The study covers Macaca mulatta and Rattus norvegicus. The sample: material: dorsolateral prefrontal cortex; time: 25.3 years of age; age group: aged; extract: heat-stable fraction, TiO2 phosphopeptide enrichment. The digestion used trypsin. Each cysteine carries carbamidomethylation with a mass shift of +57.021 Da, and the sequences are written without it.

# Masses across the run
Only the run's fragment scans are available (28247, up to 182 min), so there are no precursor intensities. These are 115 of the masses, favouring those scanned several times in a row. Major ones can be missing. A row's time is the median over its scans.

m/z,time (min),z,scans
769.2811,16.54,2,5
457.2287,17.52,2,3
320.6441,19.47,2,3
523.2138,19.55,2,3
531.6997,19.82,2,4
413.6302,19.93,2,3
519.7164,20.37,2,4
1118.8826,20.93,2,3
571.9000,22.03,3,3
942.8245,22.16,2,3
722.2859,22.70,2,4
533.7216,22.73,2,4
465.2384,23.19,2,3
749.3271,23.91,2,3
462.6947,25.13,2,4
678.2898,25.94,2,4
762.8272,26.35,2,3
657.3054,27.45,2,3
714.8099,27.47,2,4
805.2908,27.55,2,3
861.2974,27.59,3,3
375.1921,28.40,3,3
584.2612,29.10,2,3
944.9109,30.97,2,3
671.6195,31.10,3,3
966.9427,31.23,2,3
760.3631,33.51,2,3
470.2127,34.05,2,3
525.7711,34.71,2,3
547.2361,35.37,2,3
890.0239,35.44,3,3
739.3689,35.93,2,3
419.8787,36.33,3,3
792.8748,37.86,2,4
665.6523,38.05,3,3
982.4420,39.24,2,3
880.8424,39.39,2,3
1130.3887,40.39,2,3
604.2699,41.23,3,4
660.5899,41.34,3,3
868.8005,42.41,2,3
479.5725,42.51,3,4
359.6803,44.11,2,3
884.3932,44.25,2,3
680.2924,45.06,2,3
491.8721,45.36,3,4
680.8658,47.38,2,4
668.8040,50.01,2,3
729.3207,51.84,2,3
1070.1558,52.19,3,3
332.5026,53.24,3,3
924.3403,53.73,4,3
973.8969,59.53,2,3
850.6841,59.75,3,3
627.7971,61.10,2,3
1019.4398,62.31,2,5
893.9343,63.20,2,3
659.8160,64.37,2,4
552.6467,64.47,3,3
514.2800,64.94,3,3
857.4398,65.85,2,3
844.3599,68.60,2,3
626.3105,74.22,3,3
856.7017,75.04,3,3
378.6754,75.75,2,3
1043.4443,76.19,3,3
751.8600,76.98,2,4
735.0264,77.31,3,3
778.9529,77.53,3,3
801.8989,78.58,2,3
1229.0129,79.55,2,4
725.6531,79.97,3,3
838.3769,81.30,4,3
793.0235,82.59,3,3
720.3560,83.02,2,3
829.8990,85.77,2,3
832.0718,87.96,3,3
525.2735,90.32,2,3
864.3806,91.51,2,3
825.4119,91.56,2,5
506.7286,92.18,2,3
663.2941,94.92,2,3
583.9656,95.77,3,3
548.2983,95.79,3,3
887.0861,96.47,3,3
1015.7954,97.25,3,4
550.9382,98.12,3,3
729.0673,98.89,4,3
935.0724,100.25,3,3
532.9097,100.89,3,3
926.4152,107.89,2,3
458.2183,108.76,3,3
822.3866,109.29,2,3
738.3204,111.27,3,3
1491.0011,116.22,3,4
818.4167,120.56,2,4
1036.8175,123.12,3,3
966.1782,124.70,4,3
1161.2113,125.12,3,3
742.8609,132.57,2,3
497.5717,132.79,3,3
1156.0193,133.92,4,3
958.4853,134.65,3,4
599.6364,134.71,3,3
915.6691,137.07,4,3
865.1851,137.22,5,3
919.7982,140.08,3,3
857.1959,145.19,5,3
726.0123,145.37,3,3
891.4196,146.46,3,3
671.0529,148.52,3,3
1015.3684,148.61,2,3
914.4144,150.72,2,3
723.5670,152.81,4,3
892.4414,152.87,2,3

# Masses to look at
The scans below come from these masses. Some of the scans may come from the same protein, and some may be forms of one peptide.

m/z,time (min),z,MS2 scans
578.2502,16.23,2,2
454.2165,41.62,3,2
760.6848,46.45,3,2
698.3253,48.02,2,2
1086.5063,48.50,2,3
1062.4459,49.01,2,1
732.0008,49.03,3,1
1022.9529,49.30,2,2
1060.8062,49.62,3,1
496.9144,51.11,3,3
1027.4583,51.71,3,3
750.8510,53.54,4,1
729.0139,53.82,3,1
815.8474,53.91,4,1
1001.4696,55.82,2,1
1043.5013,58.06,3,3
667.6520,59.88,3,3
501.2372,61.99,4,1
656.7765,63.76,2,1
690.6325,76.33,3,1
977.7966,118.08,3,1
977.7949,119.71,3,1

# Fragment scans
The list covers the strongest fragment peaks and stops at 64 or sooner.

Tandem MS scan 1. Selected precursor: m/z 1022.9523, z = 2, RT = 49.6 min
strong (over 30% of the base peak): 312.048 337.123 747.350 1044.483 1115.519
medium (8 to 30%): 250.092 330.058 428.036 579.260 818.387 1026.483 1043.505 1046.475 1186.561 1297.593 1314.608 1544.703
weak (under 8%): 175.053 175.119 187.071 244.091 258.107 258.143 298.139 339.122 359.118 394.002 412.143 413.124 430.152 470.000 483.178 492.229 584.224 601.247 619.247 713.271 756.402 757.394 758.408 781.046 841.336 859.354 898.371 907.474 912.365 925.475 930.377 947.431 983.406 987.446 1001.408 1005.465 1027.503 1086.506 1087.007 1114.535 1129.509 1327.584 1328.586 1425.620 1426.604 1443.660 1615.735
Peak identities:
  492.229 y4
  579.260 y5
  747.350 y7
  818.387 y8
  947.431 y9
  1044.483 y10
  1115.519 y11
  1186.561 y12
  1314.608 y13
  1443.660 y14
  1544.703 y15
  1615.735 y16
  187.071 b2
  244.091 b3
  359.118 b4
  430.152 b5
  930.377 b10
  1001.408 b11
  258.143 y2-H2O
  1297.593 y13-NH3
  412.143 b5-H2O
  483.178 b6-H2O
  584.224 b7-H2O
  713.271 b8-H2O
  841.336 b9-H2O
  912.365 b10-H2O
  983.406 b11-H2O
  258.107 EQ internal
  298.139 APQ[+0.9840] internal
  601.247 PASSEE internal
Hits: {"GEGDAATEQAAPQ[+0.9840]APASSEEK": "99%"}
Source protein: Neuromodulin (EGK_11312, G7MKD0)

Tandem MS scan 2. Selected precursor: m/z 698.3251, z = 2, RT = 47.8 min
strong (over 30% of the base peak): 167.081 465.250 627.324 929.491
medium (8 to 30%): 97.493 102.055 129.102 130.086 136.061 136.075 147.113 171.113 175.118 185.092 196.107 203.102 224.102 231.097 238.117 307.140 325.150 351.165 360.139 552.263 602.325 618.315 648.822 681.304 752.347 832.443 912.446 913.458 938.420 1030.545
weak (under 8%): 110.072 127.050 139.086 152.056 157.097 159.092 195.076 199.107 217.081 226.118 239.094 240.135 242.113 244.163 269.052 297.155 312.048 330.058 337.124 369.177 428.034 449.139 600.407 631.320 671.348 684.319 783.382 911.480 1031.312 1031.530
Peak identities:
  147.113 y1
  832.443 y8
  929.491 y9
  465.250 y9++
  1030.545 y10
  269.052 b2
  129.102 y1-H2O
  130.086 y1-NH3
  911.480 y9-H2O
  369.177 b4-H3PO4
  449.139 b4-H2O
  102.055 imm(E)
Hits: {"TS[+79.9663]PTPPESATTVK": "85%"}
Source protein: Sperm antigen with calponin homology and coiled-coil domains 1 (SPECC1, F6YFS0)

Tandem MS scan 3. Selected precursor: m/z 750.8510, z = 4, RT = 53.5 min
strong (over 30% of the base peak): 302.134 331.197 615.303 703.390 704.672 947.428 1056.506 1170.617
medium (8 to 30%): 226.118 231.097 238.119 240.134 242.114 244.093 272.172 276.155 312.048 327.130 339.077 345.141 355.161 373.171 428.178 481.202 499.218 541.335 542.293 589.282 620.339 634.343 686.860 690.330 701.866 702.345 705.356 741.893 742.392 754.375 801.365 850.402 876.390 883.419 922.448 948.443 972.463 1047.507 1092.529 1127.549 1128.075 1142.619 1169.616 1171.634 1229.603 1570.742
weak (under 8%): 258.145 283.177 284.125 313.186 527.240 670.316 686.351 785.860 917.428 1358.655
Peak identities:
  276.155 y2
  589.282 y5
  690.330 y6
  876.390 y8
  947.428 y9
  1229.603 y12
  615.303 y12++
  1358.655 y13
  785.860 y15++
  972.463 y19++
  1056.506 y21++
  704.672 y21+++
  1127.549 y23++
  244.093 b3
  345.141 b4
  258.145 y2-H2O
  801.365 y7-H2O
  1047.507 y21-H2O++
  327.130 b4-H2O
  428.178 b5-H2O
  499.218 b6-H2O
  240.134 AAP internal
  283.177 PGK internal
  284.125 EPG internal
  302.134 ATE internal
  313.186 SKP internal
  373.171 ATEA internal
  542.293 PATGSK internal
Hits: {"GEGTTATEAAPATGSKPDEPGKAGETPSEEK": "90%"}
Source protein: Neuromodulin (EGK_11312, G7MKD0)

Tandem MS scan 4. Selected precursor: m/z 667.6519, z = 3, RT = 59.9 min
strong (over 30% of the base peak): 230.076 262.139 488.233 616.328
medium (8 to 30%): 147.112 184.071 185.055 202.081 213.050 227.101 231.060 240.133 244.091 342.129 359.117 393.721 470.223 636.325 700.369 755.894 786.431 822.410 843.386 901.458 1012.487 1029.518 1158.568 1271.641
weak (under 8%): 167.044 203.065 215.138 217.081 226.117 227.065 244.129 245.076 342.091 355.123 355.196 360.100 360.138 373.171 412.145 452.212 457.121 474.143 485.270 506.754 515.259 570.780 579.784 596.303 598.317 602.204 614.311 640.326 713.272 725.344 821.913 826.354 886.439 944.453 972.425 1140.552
Peak identities:
  147.112 y1
  262.139 y2
  488.233 y4
  616.328 y5
  786.431 y7
  393.721 y7++
  901.458 y8
  1029.518 y9
  515.259 y9++
  1158.568 y10
  579.784 y10++
  1271.641 y11
  636.325 y11++
  700.369 y12++
  821.913 y14++
  886.439 y15++
  230.076 b2
  359.117 b3
  474.143 b4
  602.204 b5
  843.386 b7
  972.425 b8
  244.129 y2-H2O
  373.171 y3-H2O
  470.223 y4-H2O
  598.317 y5-H2O
  1012.487 y9-NH3
  506.754 y9-NH3++
  1140.552 y10-H2O
  570.780 y10-H2O++
  755.894 y13-NH3++
  213.050 b2-NH3
  342.091 b3-NH3
  457.121 b4-NH3
  713.272 b6-NH3
  826.354 b7-NH3
  202.081 a2
  217.081 DE-CO internal
  227.065 DE-H2O internal
  227.101 PE internal
  244.091 DQ internal
  245.076 DE internal
  342.129 PED internal
  355.196 KPE internal
  360.100 DED internal
  485.270 DQKI internal
  822.410 y14++ isotope
Hits: {"NDEDQKIEQDGIKPEDK": "99%"}
Source protein: Neuromodulin (EGK_11312, G7MKD0)

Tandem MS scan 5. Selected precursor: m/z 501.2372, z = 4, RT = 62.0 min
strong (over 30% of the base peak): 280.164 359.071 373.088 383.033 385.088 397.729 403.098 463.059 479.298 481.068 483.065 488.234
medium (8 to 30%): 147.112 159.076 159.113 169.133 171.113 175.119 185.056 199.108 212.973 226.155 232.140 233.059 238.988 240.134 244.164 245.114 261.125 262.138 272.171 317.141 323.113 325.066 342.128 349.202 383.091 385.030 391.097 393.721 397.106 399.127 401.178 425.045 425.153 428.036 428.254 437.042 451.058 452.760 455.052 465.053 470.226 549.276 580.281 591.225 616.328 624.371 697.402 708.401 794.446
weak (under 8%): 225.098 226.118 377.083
Peak identities:
  147.112 y1
  262.138 y2
  488.234 y4
  616.328 y5
  393.721 y7++
  245.114 y2-NH3
  470.226 y4-H2O
Hits: {"N[+0.9840]DEDQKIEQDGIKPEDK": "35%", "NDEDQKIEQ[+0.9840]DGIKPEDK": "20%", "NDEDQKIEQDGIKPEDK with an M+1 precursor": "20%", "NDEDQ[+0.9840]KIEQDGIKPEDK": "5%"}
Source protein: Neuromodulin (EGK_11312, G7MKD0), if the peptide is right

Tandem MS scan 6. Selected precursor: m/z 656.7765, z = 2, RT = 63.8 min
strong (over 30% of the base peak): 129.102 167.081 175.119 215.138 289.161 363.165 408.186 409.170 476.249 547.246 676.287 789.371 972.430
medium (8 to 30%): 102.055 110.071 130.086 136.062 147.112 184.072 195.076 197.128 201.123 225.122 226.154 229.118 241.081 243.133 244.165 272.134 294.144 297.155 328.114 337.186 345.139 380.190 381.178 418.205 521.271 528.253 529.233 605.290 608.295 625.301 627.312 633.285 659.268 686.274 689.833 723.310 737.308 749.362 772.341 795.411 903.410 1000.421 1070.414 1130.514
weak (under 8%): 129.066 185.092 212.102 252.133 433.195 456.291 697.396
Peak identities:
  175.119 y1
  289.161 y2
  418.205 y3
  547.246 y4
  676.287 y5
  789.371 y6
  903.410 y7
  1070.414 y8
  243.133 b2
  272.134 y2-NH3
  529.233 y4-H2O
  659.268 y5-NH3
  772.341 y6-NH3
  972.430 y8-H3PO4
  225.122 b2-H2O
  102.055 a1
  215.138 a2
Hits: {"ELS[+79.9663]NLEEENR": "99%"}
Source protein: Sperm antigen with calponin homology and coiled-coil domains 1 (SPECC1, F6YFS0)

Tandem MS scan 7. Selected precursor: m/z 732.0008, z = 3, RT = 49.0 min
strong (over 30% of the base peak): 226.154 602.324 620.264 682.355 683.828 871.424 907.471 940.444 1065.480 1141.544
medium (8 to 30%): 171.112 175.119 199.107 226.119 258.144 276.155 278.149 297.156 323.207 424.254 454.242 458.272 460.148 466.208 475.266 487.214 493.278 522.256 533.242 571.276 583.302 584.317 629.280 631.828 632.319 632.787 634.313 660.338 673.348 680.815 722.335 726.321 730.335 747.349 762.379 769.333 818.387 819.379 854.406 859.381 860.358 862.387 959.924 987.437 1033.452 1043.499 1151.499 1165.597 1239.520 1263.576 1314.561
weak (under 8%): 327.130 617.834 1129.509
Peak identities:
  276.155 y2
  769.333 y7
  1065.480 y10
  533.242 y10++
  1033.452 y21++
  487.214 b5
  730.335 b8
  859.381 b9
  987.437 b10
  1129.509 b12
  959.924 b20++
  258.144 y2-H2O
  297.156 b3-H2O
  726.321 precursor-NH3+++
Hits: {"KGEGDAATEQAAPQAPASSEEK with a sodium ion in place of a proton (+21.982 Da) (unlocalised)": "40%"}
Source protein: Neuromodulin (EGK_11312, G7MKD0), if the peptide is right

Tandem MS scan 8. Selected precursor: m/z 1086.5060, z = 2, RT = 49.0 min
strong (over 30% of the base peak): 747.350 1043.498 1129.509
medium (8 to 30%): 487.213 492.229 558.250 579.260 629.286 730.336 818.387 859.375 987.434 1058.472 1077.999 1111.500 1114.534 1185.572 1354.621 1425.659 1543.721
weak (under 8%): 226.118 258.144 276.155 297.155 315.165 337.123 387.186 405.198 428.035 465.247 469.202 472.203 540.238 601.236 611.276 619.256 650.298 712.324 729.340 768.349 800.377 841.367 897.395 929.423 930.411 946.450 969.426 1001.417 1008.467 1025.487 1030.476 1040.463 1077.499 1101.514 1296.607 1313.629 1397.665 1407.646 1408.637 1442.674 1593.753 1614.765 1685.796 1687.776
Against scan 1, the neutral mass is about 127.11 Da heavier. Shared peaks include scan 1's y4, y5, y7 and y8.
Peak identities:
  276.155 y2
  405.198 y3
  492.229 y4
  579.260 y5
  650.298 y6
  747.350 y7
  818.387 y8
  946.450 y9
  1043.498 y10
  1114.534 y11
  1185.572 y12
  1313.629 y13
  1442.674 y14
  1543.721 y15
  1614.765 y16
  1685.796 y17
  929.423 y19++
  315.165 b3
  487.213 b5
  558.250 b6
  629.286 b7
  730.336 b8
  859.375 b9
  987.434 b10
  1058.472 b11
  1129.509 b12
  1354.621 b14
  1425.659 b15
  1593.753 b17
  258.144 y2-H2O
  387.186 y3-H2O
  729.340 y7-H2O
  800.377 y8-H2O
  1025.487 y10-H2O
  1296.607 y13-NH3
  297.155 b3-H2O
  469.202 b5-H2O
  540.238 b6-H2O
  611.276 b7-H2O
  712.324 b8-H2O
  841.367 b9-H2O
  969.426 b10-H2O
  1040.463 b11-H2O
  1111.500 b12-H2O
  1407.646 b15-H2O
  1408.637 b15-NH3
  1030.476 a11
  1101.514 a12
  1397.665 a15
  1077.499 precursor-H2O++
  1077.999 precursor-NH3++
  226.118 PQ internal
  465.247 PQAPA internal
  472.203 PASSE internal
Hits: {"KGEGDAATEQAAPQAPASSEEK": "99%"}
Source protein: Neuromodulin (EGK_11312, G7MKD0)

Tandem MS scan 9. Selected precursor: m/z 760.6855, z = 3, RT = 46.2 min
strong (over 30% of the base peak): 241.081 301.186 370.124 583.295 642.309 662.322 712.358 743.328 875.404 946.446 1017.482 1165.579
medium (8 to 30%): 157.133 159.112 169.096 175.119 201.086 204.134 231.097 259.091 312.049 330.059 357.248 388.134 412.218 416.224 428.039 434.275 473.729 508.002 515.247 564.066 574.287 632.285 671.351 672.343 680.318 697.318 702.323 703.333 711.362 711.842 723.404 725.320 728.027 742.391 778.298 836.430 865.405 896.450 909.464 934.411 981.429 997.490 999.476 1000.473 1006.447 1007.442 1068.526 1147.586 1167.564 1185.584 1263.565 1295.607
Peak identities:
  204.134 y2
  301.186 y3
  642.309 y6
  1263.565 y12
  632.285 y12++
  703.333 y14++
  574.287 b6
  875.404 b9
  946.446 b10
  473.729 b10++
  1017.482 b11
  1185.584 b13
  412.218 y4-H2O
  896.450 y9-H3PO4
  997.490 y10-H3PO4
  1068.526 y11-H3PO4
  1165.579 y12-H3PO4
  583.295 y12-H3PO4++
  169.096 b2-NH3
  999.476 b11-H2O
  1000.473 b11-NH3
  1167.564 b13-H2O
  981.429 b20-H2O++
  728.027 precursor-H3PO4+++
  201.086 EA internal
  231.097 TE internal
Hits: {"KGEGTTATEAAPATGS[+79.9663]KPDEPGK": "85%"}
Source protein: Neuromodulin (EGK_11312, G7MKD0)

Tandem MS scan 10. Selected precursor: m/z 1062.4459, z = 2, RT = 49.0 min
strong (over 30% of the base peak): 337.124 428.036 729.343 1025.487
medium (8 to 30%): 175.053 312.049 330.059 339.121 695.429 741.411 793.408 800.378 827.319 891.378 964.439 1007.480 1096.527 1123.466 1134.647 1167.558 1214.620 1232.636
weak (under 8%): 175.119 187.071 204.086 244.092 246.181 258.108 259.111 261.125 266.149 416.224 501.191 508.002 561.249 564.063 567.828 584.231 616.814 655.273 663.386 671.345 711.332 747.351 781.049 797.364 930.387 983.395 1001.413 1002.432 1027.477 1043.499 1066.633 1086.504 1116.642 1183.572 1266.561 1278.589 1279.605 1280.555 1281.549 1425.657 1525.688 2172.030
Relative to scan 1, the neutral mass is about 78.99 Da heavier. Shared peaks include that scan's b2, b3, b10 and b11. Shifted by that mass: scan 1's y10 to 1123.466.
Peak identities:
  827.319 y7
  1123.466 y10
  187.071 b2
  244.092 b3
  501.191 b6
  930.387 b10
  1001.413 b11
  561.249 y5-H3PO4
  729.343 y7-H3PO4
  800.378 y8-H3PO4
  1025.487 y10-H3PO4
  1096.527 y11-H3PO4
  1167.558 y12-H3PO4
  584.231 b7-H2O
  983.395 b11-H2O
  1280.555 b14-NH3
  258.108 DAA internal
  1281.549 b14-NH3 isotope
Hits: {"GEGDAATEQAAPQAPASS[+79.9663]EEK": "50%", "GEGDAATEQAAPQAPAS[+79.9663]SEEK": "35%"}
The doubt is over which residue is modified.
Source protein: Neuromodulin (EGK_11312, G7MKD0)

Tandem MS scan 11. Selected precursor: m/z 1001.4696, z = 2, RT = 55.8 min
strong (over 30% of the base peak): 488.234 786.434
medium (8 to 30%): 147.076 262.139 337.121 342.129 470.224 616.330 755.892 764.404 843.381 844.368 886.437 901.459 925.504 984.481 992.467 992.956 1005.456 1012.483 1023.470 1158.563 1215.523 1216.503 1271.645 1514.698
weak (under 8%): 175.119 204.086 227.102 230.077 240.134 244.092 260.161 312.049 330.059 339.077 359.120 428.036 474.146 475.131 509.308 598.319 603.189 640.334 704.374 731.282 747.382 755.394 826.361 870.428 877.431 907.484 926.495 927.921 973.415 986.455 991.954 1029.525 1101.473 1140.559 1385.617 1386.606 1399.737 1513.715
Relative to scan 4, this peptide measures about 0.99 Da heavier. Recurring here: that scan's y4, y5, y7, y8, y9, y10, y11 and y15++. Shifted by that mass: scan 4's b4 to 475.131, b5 to 603.189, b7 to 844.368, b8 to 973.415.
Peak identities:
  262.139 y2
  488.234 y4
  616.330 y5
  786.434 y7
  901.459 y8
  1029.525 y9
  1158.563 y10
  1271.645 y11
  1399.737 y12
  764.404 y13++
  886.437 y15++
  475.131 b4
  603.189 b5
  731.282 b6
  844.368 b7
  973.415 b8
  1101.473 b9
  1216.503 b10
  1386.606 b12
  1514.698 b13
  470.224 y4-H2O
  598.319 y5-H2O
  1012.483 y9-NH3
  1140.559 y10-H2O
  755.394 y13-H2O++
  755.892 y13-NH3++
  877.431 y15-H2O++
  826.361 b7-H2O
  992.467 precursor-H2O++
  992.956 precursor-NH3++
  227.102 PE internal
  244.092 DQ internal
  342.129 PED internal
Hits: {"N[+0.9840]DEDQKIEQDGIKPEDK": "65%", "NDEDQKIEQDGIKPEDK with an M+1 precursor": "20%", "NDEDQ[+0.9840]KIEQDGIKPEDK": "10%"}
Source protein: Neuromodulin (EGK_11312, G7MKD0)

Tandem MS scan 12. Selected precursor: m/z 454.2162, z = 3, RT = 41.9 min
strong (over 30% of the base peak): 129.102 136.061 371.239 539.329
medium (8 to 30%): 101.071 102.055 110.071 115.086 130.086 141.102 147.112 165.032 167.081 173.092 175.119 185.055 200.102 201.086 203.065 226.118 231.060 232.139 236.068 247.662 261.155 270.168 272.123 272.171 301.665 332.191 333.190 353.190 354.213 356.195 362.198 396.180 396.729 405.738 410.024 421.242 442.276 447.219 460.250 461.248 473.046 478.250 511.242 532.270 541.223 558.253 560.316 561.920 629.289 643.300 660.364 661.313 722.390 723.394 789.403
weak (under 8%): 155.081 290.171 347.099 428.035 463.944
Peak identities:
  147.112 y1
  261.155 y2
  332.191 y3
  532.270 y5
  661.313 y6
  558.253 b5
  629.289 b6
  129.102 y1-H2O
  130.086 y1-NH3
  643.300 y6-H2O
  226.118 b2-H2O
  541.223 b5-NH3
  101.071 imm(Q)
  102.055 imm(E)
Hits: {"KDDAQAAEAEANK": "90%"}
Source protein: Neuromodulin (EGK_11312, G7MKD0)

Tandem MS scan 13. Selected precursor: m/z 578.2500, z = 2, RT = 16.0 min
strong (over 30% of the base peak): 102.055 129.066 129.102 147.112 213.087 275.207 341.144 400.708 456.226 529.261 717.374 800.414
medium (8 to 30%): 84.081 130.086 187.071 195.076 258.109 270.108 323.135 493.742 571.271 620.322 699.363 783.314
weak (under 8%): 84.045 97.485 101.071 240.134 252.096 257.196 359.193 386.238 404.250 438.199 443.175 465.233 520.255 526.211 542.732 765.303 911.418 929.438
Peak identities:
  147.112 y1
  275.207 y2
  404.250 y3
  620.322 y5
  717.374 y6
  359.193 y6++
  542.732 y9++
  129.066 b2
  258.109 b3
  129.102 y1-H2O
  130.086 y1-NH3
  257.196 y2-H2O
  386.238 y3-H2O
  699.363 y6-H2O
  800.414 y7-H3PO4
  400.708 y7-H3PO4++
  465.233 y8-H3PO4++
  493.742 y9-H3PO4++
  341.144 b4-H3PO4
  438.199 b5-H3PO4
  783.314 b8-H3PO4
  911.418 b9-H3PO4
  101.071 a2
  529.261 precursor-H3PO4++
  187.071 GE internal
  443.175 PSEE internal
  571.271 PSEEK internal
  84.045 imm(E-H2O)
  84.081 imm(K-NH3)
  102.055 imm(E)
Hits: {"AGET[+79.9663]PSEEKK": "99%"}
Source protein: Neuromodulin (EGK_11312, G7MKD0)

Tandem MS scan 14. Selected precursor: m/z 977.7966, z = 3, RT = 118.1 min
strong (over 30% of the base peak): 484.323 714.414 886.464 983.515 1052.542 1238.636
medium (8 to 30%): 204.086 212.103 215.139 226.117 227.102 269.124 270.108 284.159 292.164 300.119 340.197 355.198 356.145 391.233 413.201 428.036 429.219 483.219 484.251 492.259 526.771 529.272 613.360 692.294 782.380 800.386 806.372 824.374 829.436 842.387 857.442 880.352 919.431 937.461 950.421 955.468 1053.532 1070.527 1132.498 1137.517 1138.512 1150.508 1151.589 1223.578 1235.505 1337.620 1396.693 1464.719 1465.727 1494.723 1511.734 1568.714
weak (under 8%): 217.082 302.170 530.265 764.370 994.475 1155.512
Peak identities:
  484.323 y4
  613.360 y5
  714.414 y6
  829.436 y7
  886.464 y8
  983.515 y9
  492.259 y9++
  1150.508 y10
  1138.512 y22++
  215.139 b2
  302.170 b3
  842.387 b9
  955.468 b10
  1223.578 b13
  1494.723 b16
  1052.542 y10-H3PO4
  1132.498 y10-H2O
  526.771 y10-H3PO4++
  1151.589 y11-H3PO4
  1238.636 y12-H3PO4
  1396.693 y14-H3PO4
  1511.734 y15-H3PO4
  284.159 b3-H2O
  355.198 b4-H2O
  824.374 b9-H2O
  937.461 b10-H2O
  994.475 b11-H2O
  212.103 PN internal
  217.082 DT internal
  227.102 EP internal
  269.124 GPN internal
  270.108 GPD internal
  483.219 PNVDG internal
Hits: {"TLSAEGPDALGPNVDGTSVS[+79.9663]PGDTEPVIR": "99%"}
Source protein: Sperm antigen with calponin homology and coiled-coil domains 1 (SPECC1, F6YFS0)

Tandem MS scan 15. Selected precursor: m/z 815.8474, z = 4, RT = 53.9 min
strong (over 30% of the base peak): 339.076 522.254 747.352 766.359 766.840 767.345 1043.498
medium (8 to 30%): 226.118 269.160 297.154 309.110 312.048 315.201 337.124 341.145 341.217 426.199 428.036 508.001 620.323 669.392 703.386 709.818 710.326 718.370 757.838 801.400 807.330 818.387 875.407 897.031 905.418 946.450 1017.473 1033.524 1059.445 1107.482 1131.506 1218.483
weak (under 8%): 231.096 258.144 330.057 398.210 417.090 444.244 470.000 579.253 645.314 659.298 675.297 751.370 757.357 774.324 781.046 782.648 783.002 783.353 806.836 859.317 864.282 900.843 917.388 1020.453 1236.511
Peak identities:
  579.253 y5
  747.352 y7
  818.387 y8
  946.450 y9
  1043.498 y10
  522.254 y10++
  859.317 b16++
  258.144 y2-H2O
  341.145 b4-H3PO4
  900.843 b17-H2O++
  297.154 APQ internal
Hits: {"AGET[+79.9663]PS[+79.9663]EEKKGEGDAATEQAAPQAPASSEEK": "45%", "AGET[+79.9663]PSEEKKGEGDAAT[+79.9663]EQAAPQAPASSEEK": "10%"}
The doubt is over which residue is modified.
Source protein: Neuromodulin (EGK_11312, G7MKD0), if the peptide is right

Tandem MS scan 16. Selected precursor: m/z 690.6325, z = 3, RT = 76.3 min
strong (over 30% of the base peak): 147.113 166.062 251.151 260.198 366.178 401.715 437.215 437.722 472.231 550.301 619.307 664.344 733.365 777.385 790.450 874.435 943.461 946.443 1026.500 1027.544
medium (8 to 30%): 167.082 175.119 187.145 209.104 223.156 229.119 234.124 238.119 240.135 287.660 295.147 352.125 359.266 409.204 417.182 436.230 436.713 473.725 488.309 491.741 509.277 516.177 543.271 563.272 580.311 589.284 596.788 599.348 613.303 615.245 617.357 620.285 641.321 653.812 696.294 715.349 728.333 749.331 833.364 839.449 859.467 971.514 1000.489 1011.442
Peak identities:
  147.113 y1
  260.198 y2
  359.266 y3
  488.309 y4
  617.357 y5
  777.385 y6
  874.435 y7
  437.722 y7++
  229.119 b2
  366.178 b3
  437.215 b4
  550.301 b5
  664.344 b6
  599.348 y5-H2O
  943.461 y8-H3PO4
  472.231 y8-H3PO4++
  733.365 b7-H3PO4
  1011.442 b9-H2O
  209.104 HA internal
  436.230 HALN internal
  516.177 PCEE internal
  615.245 PCEEV internal
  728.333 PCEEVI internal
Hits: {"LDHALNS[+79.9663]PTS[+79.9663]PCEEVIK": "85%"}
Source protein: Phytanoyl-CoA 2-hydroxylase interacting protein like (PHYHIPL, H9EM71)

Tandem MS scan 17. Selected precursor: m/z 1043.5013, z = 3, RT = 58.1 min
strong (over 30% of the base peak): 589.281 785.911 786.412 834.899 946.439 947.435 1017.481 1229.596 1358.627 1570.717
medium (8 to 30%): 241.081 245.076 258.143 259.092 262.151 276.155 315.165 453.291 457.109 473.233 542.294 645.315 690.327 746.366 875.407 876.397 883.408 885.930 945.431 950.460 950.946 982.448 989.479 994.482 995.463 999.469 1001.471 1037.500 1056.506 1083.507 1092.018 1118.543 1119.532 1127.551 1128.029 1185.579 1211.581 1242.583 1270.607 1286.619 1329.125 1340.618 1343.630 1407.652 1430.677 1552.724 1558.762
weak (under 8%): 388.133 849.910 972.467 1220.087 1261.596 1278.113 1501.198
Relative to scan 3, the neutral mass is about 128.11 Da heavier. Shared peaks include that scan's y6, y8, y9, y12, y13, y19++, y21++ and y23++. Shifted by that mass, divided by the ion's charge: that scan's y15++ to 849.910 (y16++ here).
Peak identities:
  276.155 y2
  589.281 y5
  690.327 y6
  876.397 y8
  947.435 y9
  1229.596 y12
  1358.627 y13
  1570.717 y15
  849.910 y16++
  972.467 y19++
  1056.506 y21++
  1092.018 y22++
  1127.551 y23++
  1242.583 y25++
  1278.113 y26++
  1407.652 y29++
  315.165 b3
  473.233 b5
  645.315 b7
  746.366 b8
  875.407 b9
  946.439 b10
  1017.481 b11
  1185.579 b13
  1286.619 b14
  1343.630 b15
  1430.677 b16
  1558.762 b17
  885.930 b19++
  950.460 b20++
  1220.087 b26++
  1270.607 b27++
  258.143 y2-H2O
  1211.581 y12-H2O
  1340.618 y13-H2O
  1552.724 y15-H2O
  1083.507 y22-NH3++
  999.469 b11-H2O
  1118.543 b24-NH3++
  1261.596 b27-H2O++
  1037.500 precursor-H2O+++
  241.081 EE-H2O internal
  245.076 DE internal
  259.092 EE internal
  542.294 PATGSK internal
Hits: {"KGEGTTATEAAPATGSKPDEPGKAGETPSEEK": "99%"}
Source protein: Neuromodulin (EGK_11312, G7MKD0)

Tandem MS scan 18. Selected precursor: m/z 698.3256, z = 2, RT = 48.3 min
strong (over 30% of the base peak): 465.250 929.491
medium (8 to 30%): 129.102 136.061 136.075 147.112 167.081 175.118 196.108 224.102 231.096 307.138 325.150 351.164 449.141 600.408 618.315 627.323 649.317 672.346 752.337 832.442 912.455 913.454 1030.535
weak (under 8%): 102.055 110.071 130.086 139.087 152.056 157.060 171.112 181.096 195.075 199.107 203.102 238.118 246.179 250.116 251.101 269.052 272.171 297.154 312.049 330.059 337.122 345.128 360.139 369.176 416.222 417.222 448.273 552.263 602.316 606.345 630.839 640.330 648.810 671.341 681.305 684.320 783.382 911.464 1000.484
The same precursor as scan 2. Recurring here: scan 2's b2, y1, y8, y9, y9++ and y10.
Peak identities:
  147.112 y1
  246.179 y2
  448.273 y4
  606.345 y6
  832.442 y8
  929.491 y9
  465.250 y9++
  1030.535 y10
  269.052 b2
  129.102 y1-H2O
  130.086 y1-NH3
  369.176 b4-H3PO4
  449.141 b4-H2O
  102.055 imm(E)
Hits: {"TS[+79.9663]PTPPESATTVK": "90%", "T[+79.9663]SPTPPESATTVK": "5%"}
The doubt is over which residue is modified.
Source protein: Sperm antigen with calponin homology and coiled-coil domains 1 (SPECC1, F6YFS0)

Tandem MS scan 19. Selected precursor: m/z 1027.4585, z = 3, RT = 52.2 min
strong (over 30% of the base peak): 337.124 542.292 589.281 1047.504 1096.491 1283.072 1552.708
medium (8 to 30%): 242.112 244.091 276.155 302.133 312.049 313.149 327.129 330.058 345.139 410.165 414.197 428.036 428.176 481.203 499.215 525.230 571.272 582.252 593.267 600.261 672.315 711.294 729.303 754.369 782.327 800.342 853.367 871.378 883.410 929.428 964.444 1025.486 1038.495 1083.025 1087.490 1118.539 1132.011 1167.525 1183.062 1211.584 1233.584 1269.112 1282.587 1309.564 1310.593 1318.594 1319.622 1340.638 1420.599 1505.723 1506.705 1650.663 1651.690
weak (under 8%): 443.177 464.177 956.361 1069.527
Relative to scan 3, the neutral mass is about 79.98 Da heavier. Recurring here: that scan's b3, b4, y2 and y5. Shifted by that mass, divided by the ion's charge: scan 3's y8 to 956.361, y12 to 1309.564, y21++ to 1096.491, y23++ to 1167.525.
Peak identities:
  276.155 y2
  589.281 y5
  956.361 y8
  1309.564 y12
  1650.663 y15
  1096.491 y21++
  1132.011 y22++
  1167.525 y23++
  1282.587 y25++
  244.091 b3
  345.139 b4
  571.272 y5-H2O
  672.315 y6-H3PO4
  929.428 y9-H3PO4
  1211.584 y12-H3PO4
  1340.638 y13-H3PO4
  1420.599 y13-H2O
  711.294 y13-NH3++
  1552.708 y15-H3PO4
  1047.504 y21-H3PO4++
  1087.490 y21-H2O++
  1118.539 y23-H3PO4++
  1183.062 y24-H3PO4++
  1233.584 y25-H3PO4++
  1269.112 y26-H3PO4++
  1319.622 y27-H3PO4++
  327.129 b4-H2O
  428.176 b5-H2O
  499.215 b6-H2O
  600.261 b7-H2O
  729.303 b8-H2O
  800.342 b9-H2O
  871.378 b10-H2O
  302.133 ATE internal
  414.197 PATGS internal
  443.177 PSEE internal
  542.292 PATGSK internal
Hits: {"GEGTTATEAAPATGSKPDEPGKAGET[+79.9663]PSEEK": "95%"}
Source protein: Neuromodulin (EGK_11312, G7MKD0)

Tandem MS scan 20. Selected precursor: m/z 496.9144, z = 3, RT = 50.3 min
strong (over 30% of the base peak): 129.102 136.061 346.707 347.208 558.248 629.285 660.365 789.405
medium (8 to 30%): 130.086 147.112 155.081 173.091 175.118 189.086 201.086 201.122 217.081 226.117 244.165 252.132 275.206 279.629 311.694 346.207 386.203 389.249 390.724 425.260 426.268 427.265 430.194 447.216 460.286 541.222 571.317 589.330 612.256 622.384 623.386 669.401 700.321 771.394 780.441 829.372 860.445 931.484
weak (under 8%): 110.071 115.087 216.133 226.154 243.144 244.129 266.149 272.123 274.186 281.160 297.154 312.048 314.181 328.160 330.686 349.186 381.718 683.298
Compared with scan 12, the neutral mass is about 128.09 Da heavier. Recurring here: scan 12's b5, b6 and y1. Moved by the same mass: scan 12's y2 to 389.249 (y3 here), y3 to 460.286 (y4 here), y5 to 660.365 (y6 here), y6 to 789.405 (y7 here).
Peak identities:
  147.112 y1
  275.206 y2
  389.249 y3
  460.286 y4
  589.330 y5
  660.365 y6
  330.686 y6++
  789.405 y7
  860.445 y8
  931.484 y9
  244.129 b2
  430.194 b4
  558.248 b5
  279.629 b5++
  629.285 b6
  700.321 b7
  829.372 b8
  129.102 y1-H2O
  130.086 y1-NH3
  571.317 y5-H2O
  771.394 y7-H2O
  386.203 y7-H2O++
  226.117 b2-H2O
  541.222 b5-NH3
  612.256 b6-NH3
  683.298 b7-NH3
  216.133 a2
  173.091 AE-CO internal
  201.086 AE internal
  243.144 NK internal
  272.123 AAE internal
  314.181 ANK internal
Hits: {"KDDAQAAEAEANKK": "99%"}
Source protein: Neuromodulin (EGK_11312, G7MKD0)

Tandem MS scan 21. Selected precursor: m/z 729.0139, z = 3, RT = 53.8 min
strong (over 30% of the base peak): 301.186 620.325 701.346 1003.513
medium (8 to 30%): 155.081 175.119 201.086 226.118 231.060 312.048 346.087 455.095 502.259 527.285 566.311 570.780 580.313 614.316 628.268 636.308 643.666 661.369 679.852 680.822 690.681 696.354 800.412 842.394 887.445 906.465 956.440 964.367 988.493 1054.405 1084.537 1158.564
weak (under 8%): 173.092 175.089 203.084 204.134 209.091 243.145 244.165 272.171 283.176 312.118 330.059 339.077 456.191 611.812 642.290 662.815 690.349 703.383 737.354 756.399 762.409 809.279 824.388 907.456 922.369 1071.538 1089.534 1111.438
Peak identities:
  175.119 y1
  661.369 y7
  762.409 y8
  906.465 y10
  1003.513 y11
  502.259 y11++
  566.311 y12++
  1054.405 b9
  614.316 y13-H2O++
  628.268 b6-H3PO4
  809.279 b7-H2O
  842.394 b8-H3PO4
  922.369 b8-H2O
  956.440 b9-H3PO4
  1084.537 b10-H3PO4
  696.354 precursor-H3PO4+++
  283.176 KPG internal
Hits: {"RASS[+79.9663]EDTLNKPGSTTASGVAR": "45%", "RAS[+79.9663]SEDTLNKPGSTTASGVAR": "45%"}
The doubt is over which residue is modified.
Source protein: Sperm antigen with calponin homology and coiled-coil domains 1 (SPECC1, F6YFS0)

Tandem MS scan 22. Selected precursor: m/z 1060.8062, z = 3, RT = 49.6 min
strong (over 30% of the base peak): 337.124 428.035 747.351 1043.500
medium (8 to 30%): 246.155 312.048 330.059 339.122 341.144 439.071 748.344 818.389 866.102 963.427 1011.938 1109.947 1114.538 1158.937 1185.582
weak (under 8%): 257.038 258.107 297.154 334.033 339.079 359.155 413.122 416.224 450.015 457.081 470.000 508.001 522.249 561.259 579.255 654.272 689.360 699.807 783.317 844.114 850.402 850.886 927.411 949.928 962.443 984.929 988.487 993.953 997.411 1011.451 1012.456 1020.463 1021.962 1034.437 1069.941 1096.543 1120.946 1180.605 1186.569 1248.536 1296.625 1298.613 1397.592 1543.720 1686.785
Relative to scan 8, the neutral mass is about 1008.40 Da heavier. Shared peaks include scan 8's y5, y7, y8, y10, y11, y12 and y15.
Peak identities:
  579.255 y5
  747.351 y7
  818.389 y8
  1043.500 y10
  522.249 y10++
  1114.538 y11
  1185.582 y12
  1543.720 y15
  993.953 y20++
  258.107 b3
  359.155 b4
  561.259 y5-H2O
  1296.625 y13-NH3
  341.144 b4-H2O
  654.272 b7-H3PO4
  783.317 b8-H3PO4
  1096.543 b11-H3PO4
  984.929 b20-H3PO4++
  1020.463 b21-H3PO4++
  297.154 APQ internal
Hits: {"AGETPS[+79.9663]EEKKGEGDAATEQAAPQAPASSEEK": "70%", "AGET[+79.9663]PSEEKKGEGDAATEQAAPQAPASSEEK": "20%"}
The doubt is over which residue is modified.
Source protein: Neuromodulin (EGK_11312, G7MKD0)

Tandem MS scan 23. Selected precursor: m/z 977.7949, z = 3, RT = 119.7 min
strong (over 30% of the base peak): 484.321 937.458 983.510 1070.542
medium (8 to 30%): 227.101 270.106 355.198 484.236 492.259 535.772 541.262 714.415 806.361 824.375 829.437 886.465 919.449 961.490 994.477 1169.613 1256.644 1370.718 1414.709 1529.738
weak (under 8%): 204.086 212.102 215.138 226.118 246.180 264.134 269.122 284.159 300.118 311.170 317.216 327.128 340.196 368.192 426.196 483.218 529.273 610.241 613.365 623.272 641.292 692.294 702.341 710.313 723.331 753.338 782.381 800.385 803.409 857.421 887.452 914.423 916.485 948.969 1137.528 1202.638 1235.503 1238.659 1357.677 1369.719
Same precursor as scan 14, but 2 min later. A modification may sit on another residue here, which would move the fragments between the two sites. Shared peaks include that scan's b2, y4, y5, y6, y7, y8, y9 and y9++.
Peak identities:
  484.321 y4
  613.365 y5
  714.415 y6
  829.437 y7
  886.465 y8
  983.510 y9
  492.259 y9++
  1070.542 y10
  535.772 y10++
  1169.613 y11
  1256.644 y12
  1357.677 y13
  1414.709 y14
  1529.738 y15
  948.969 y19++
  215.138 b2
  284.159 b3-H3PO4
  355.198 b4-H3PO4
  484.236 b5-H3PO4
  541.262 b6-H3PO4
  753.338 b8-H3PO4
  824.375 b9-H3PO4
  937.458 b10-H3PO4
  994.477 b11-H3PO4
  212.102 PN internal
  227.101 EP internal
  269.122 GPN internal
  270.106 GPD internal
  311.170 PNV internal
  368.192 GPNV internal
  426.196 PNVD internal
  483.218 PNVDG internal
Hits: {"TLS[+79.9663]AEGPDALGPNVDGTSVSPGDTEPVIR": "85%", "T[+79.9663]LSAEGPDALGPNVDGTSVSPGDTEPVIR": "10%"}
The doubt is over which residue is modified.
Source protein: Sperm antigen with calponin homology and coiled-coil domains 1 (SPECC1, F6YFS0)

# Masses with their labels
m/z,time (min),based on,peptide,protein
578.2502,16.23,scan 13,AGET[+79.9663]PSEEKK,Neuromodulin (G7MKD0)
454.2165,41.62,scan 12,KDDAQAAEAEANK,Neuromodulin (G7MKD0)
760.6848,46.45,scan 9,KGEGTTATEAAPATGS[+79.9663]KPDEPGK,Neuromodulin (G7MKD0)
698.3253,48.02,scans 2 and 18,TS[+79.9663]PTPPESATTVK (site uncertain),SPECC1
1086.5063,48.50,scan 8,KGEGDAATEQAAPQAPASSEEK,Neuromodulin (G7MKD0)
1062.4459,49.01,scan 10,GEGDAATEQAAPQAPASS[+79.9663]EEK (site uncertain),Neuromodulin (G7MKD0)
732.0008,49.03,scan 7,KGEGDAATEQAAPQAPASSEEK + a sodium ion in place of a proton (+21.982 Da) (site open) (only a guess),"Neuromodulin (G7MKD0), if the peptide is right"
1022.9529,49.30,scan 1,GEGDAATEQAAPQ[+0.9840]APASSEEK,Neuromodulin (G7MKD0)
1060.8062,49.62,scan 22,AGETPS[+79.9663]EEKKGEGDAATEQAAPQAPASSEEK (site uncertain),Neuromodulin (G7MKD0)
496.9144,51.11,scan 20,KDDAQAAEAEANKK,Neuromodulin (G7MKD0)
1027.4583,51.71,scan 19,GEGTTATEAAPATGSKPDEPGKAGET[+79.9663]PSEEK,Neuromodulin (G7MKD0)
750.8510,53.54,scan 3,GEGTTATEAAPATGSKPDEPGKAGETPSEEK,Neuromodulin (G7MKD0)
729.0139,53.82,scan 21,RASS[+79.9663]EDTLNKPGSTTASGVAR (site uncertain),SPECC1
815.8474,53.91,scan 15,AGET[+79.9663]PS[+79.9663]EEKKGEGDAATEQAAPQAPASSEEK (only a guess),"Neuromodulin (G7MKD0), if the peptide is right"
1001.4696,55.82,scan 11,N[+0.9840]DEDQKIEQDGIKPEDK (modification uncertain),Neuromodulin (G7MKD0)
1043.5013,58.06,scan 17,KGEGTTATEAAPATGSKPDEPGKAGETPSEEK,Neuromodulin (G7MKD0)
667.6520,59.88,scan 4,NDEDQKIEQDGIKPEDK,Neuromodulin (G7MKD0)
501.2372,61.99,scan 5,N[+0.9840]DEDQKIEQDGIKPEDK (only a guess),"Neuromodulin (G7MKD0), if the peptide is right"
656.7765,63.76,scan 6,ELS[+79.9663]NLEEENR,SPECC1
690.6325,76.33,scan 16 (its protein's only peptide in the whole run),LDHALNS[+79.9663]PTS[+79.9663]PCEEVIK,PHYHIPL (rests on one peptide)
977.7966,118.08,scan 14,TLSAEGPDALGPNVDGTSVS[+79.9663]PGDTEPVIR,SPECC1
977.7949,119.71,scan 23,TLS[+79.9663]AEGPDALGPNVDGTSVSPGDTEPVIR (site uncertain),SPECC1

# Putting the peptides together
- Scans 1, 3, 4, 8, 9, 10, 11, 12, 13, 17, 19, 20 and 22: 10 peptides of Neuromodulin (EGK_11312, G7MKD0). These scans cover residues 51-67, 93-106 and 118-171 of its 275 residues. Scans 5, 7 and 15 may belong here too.
- Scans 2, 6, 14, 18, 21 and 23: 4 peptides of Sperm antigen with calponin homology and coiled-coil domains 1 (SPECC1, F6YFS0). These scans cover residues 52-72, 199-227, 239-248 and 809-821 of its 1068 residues.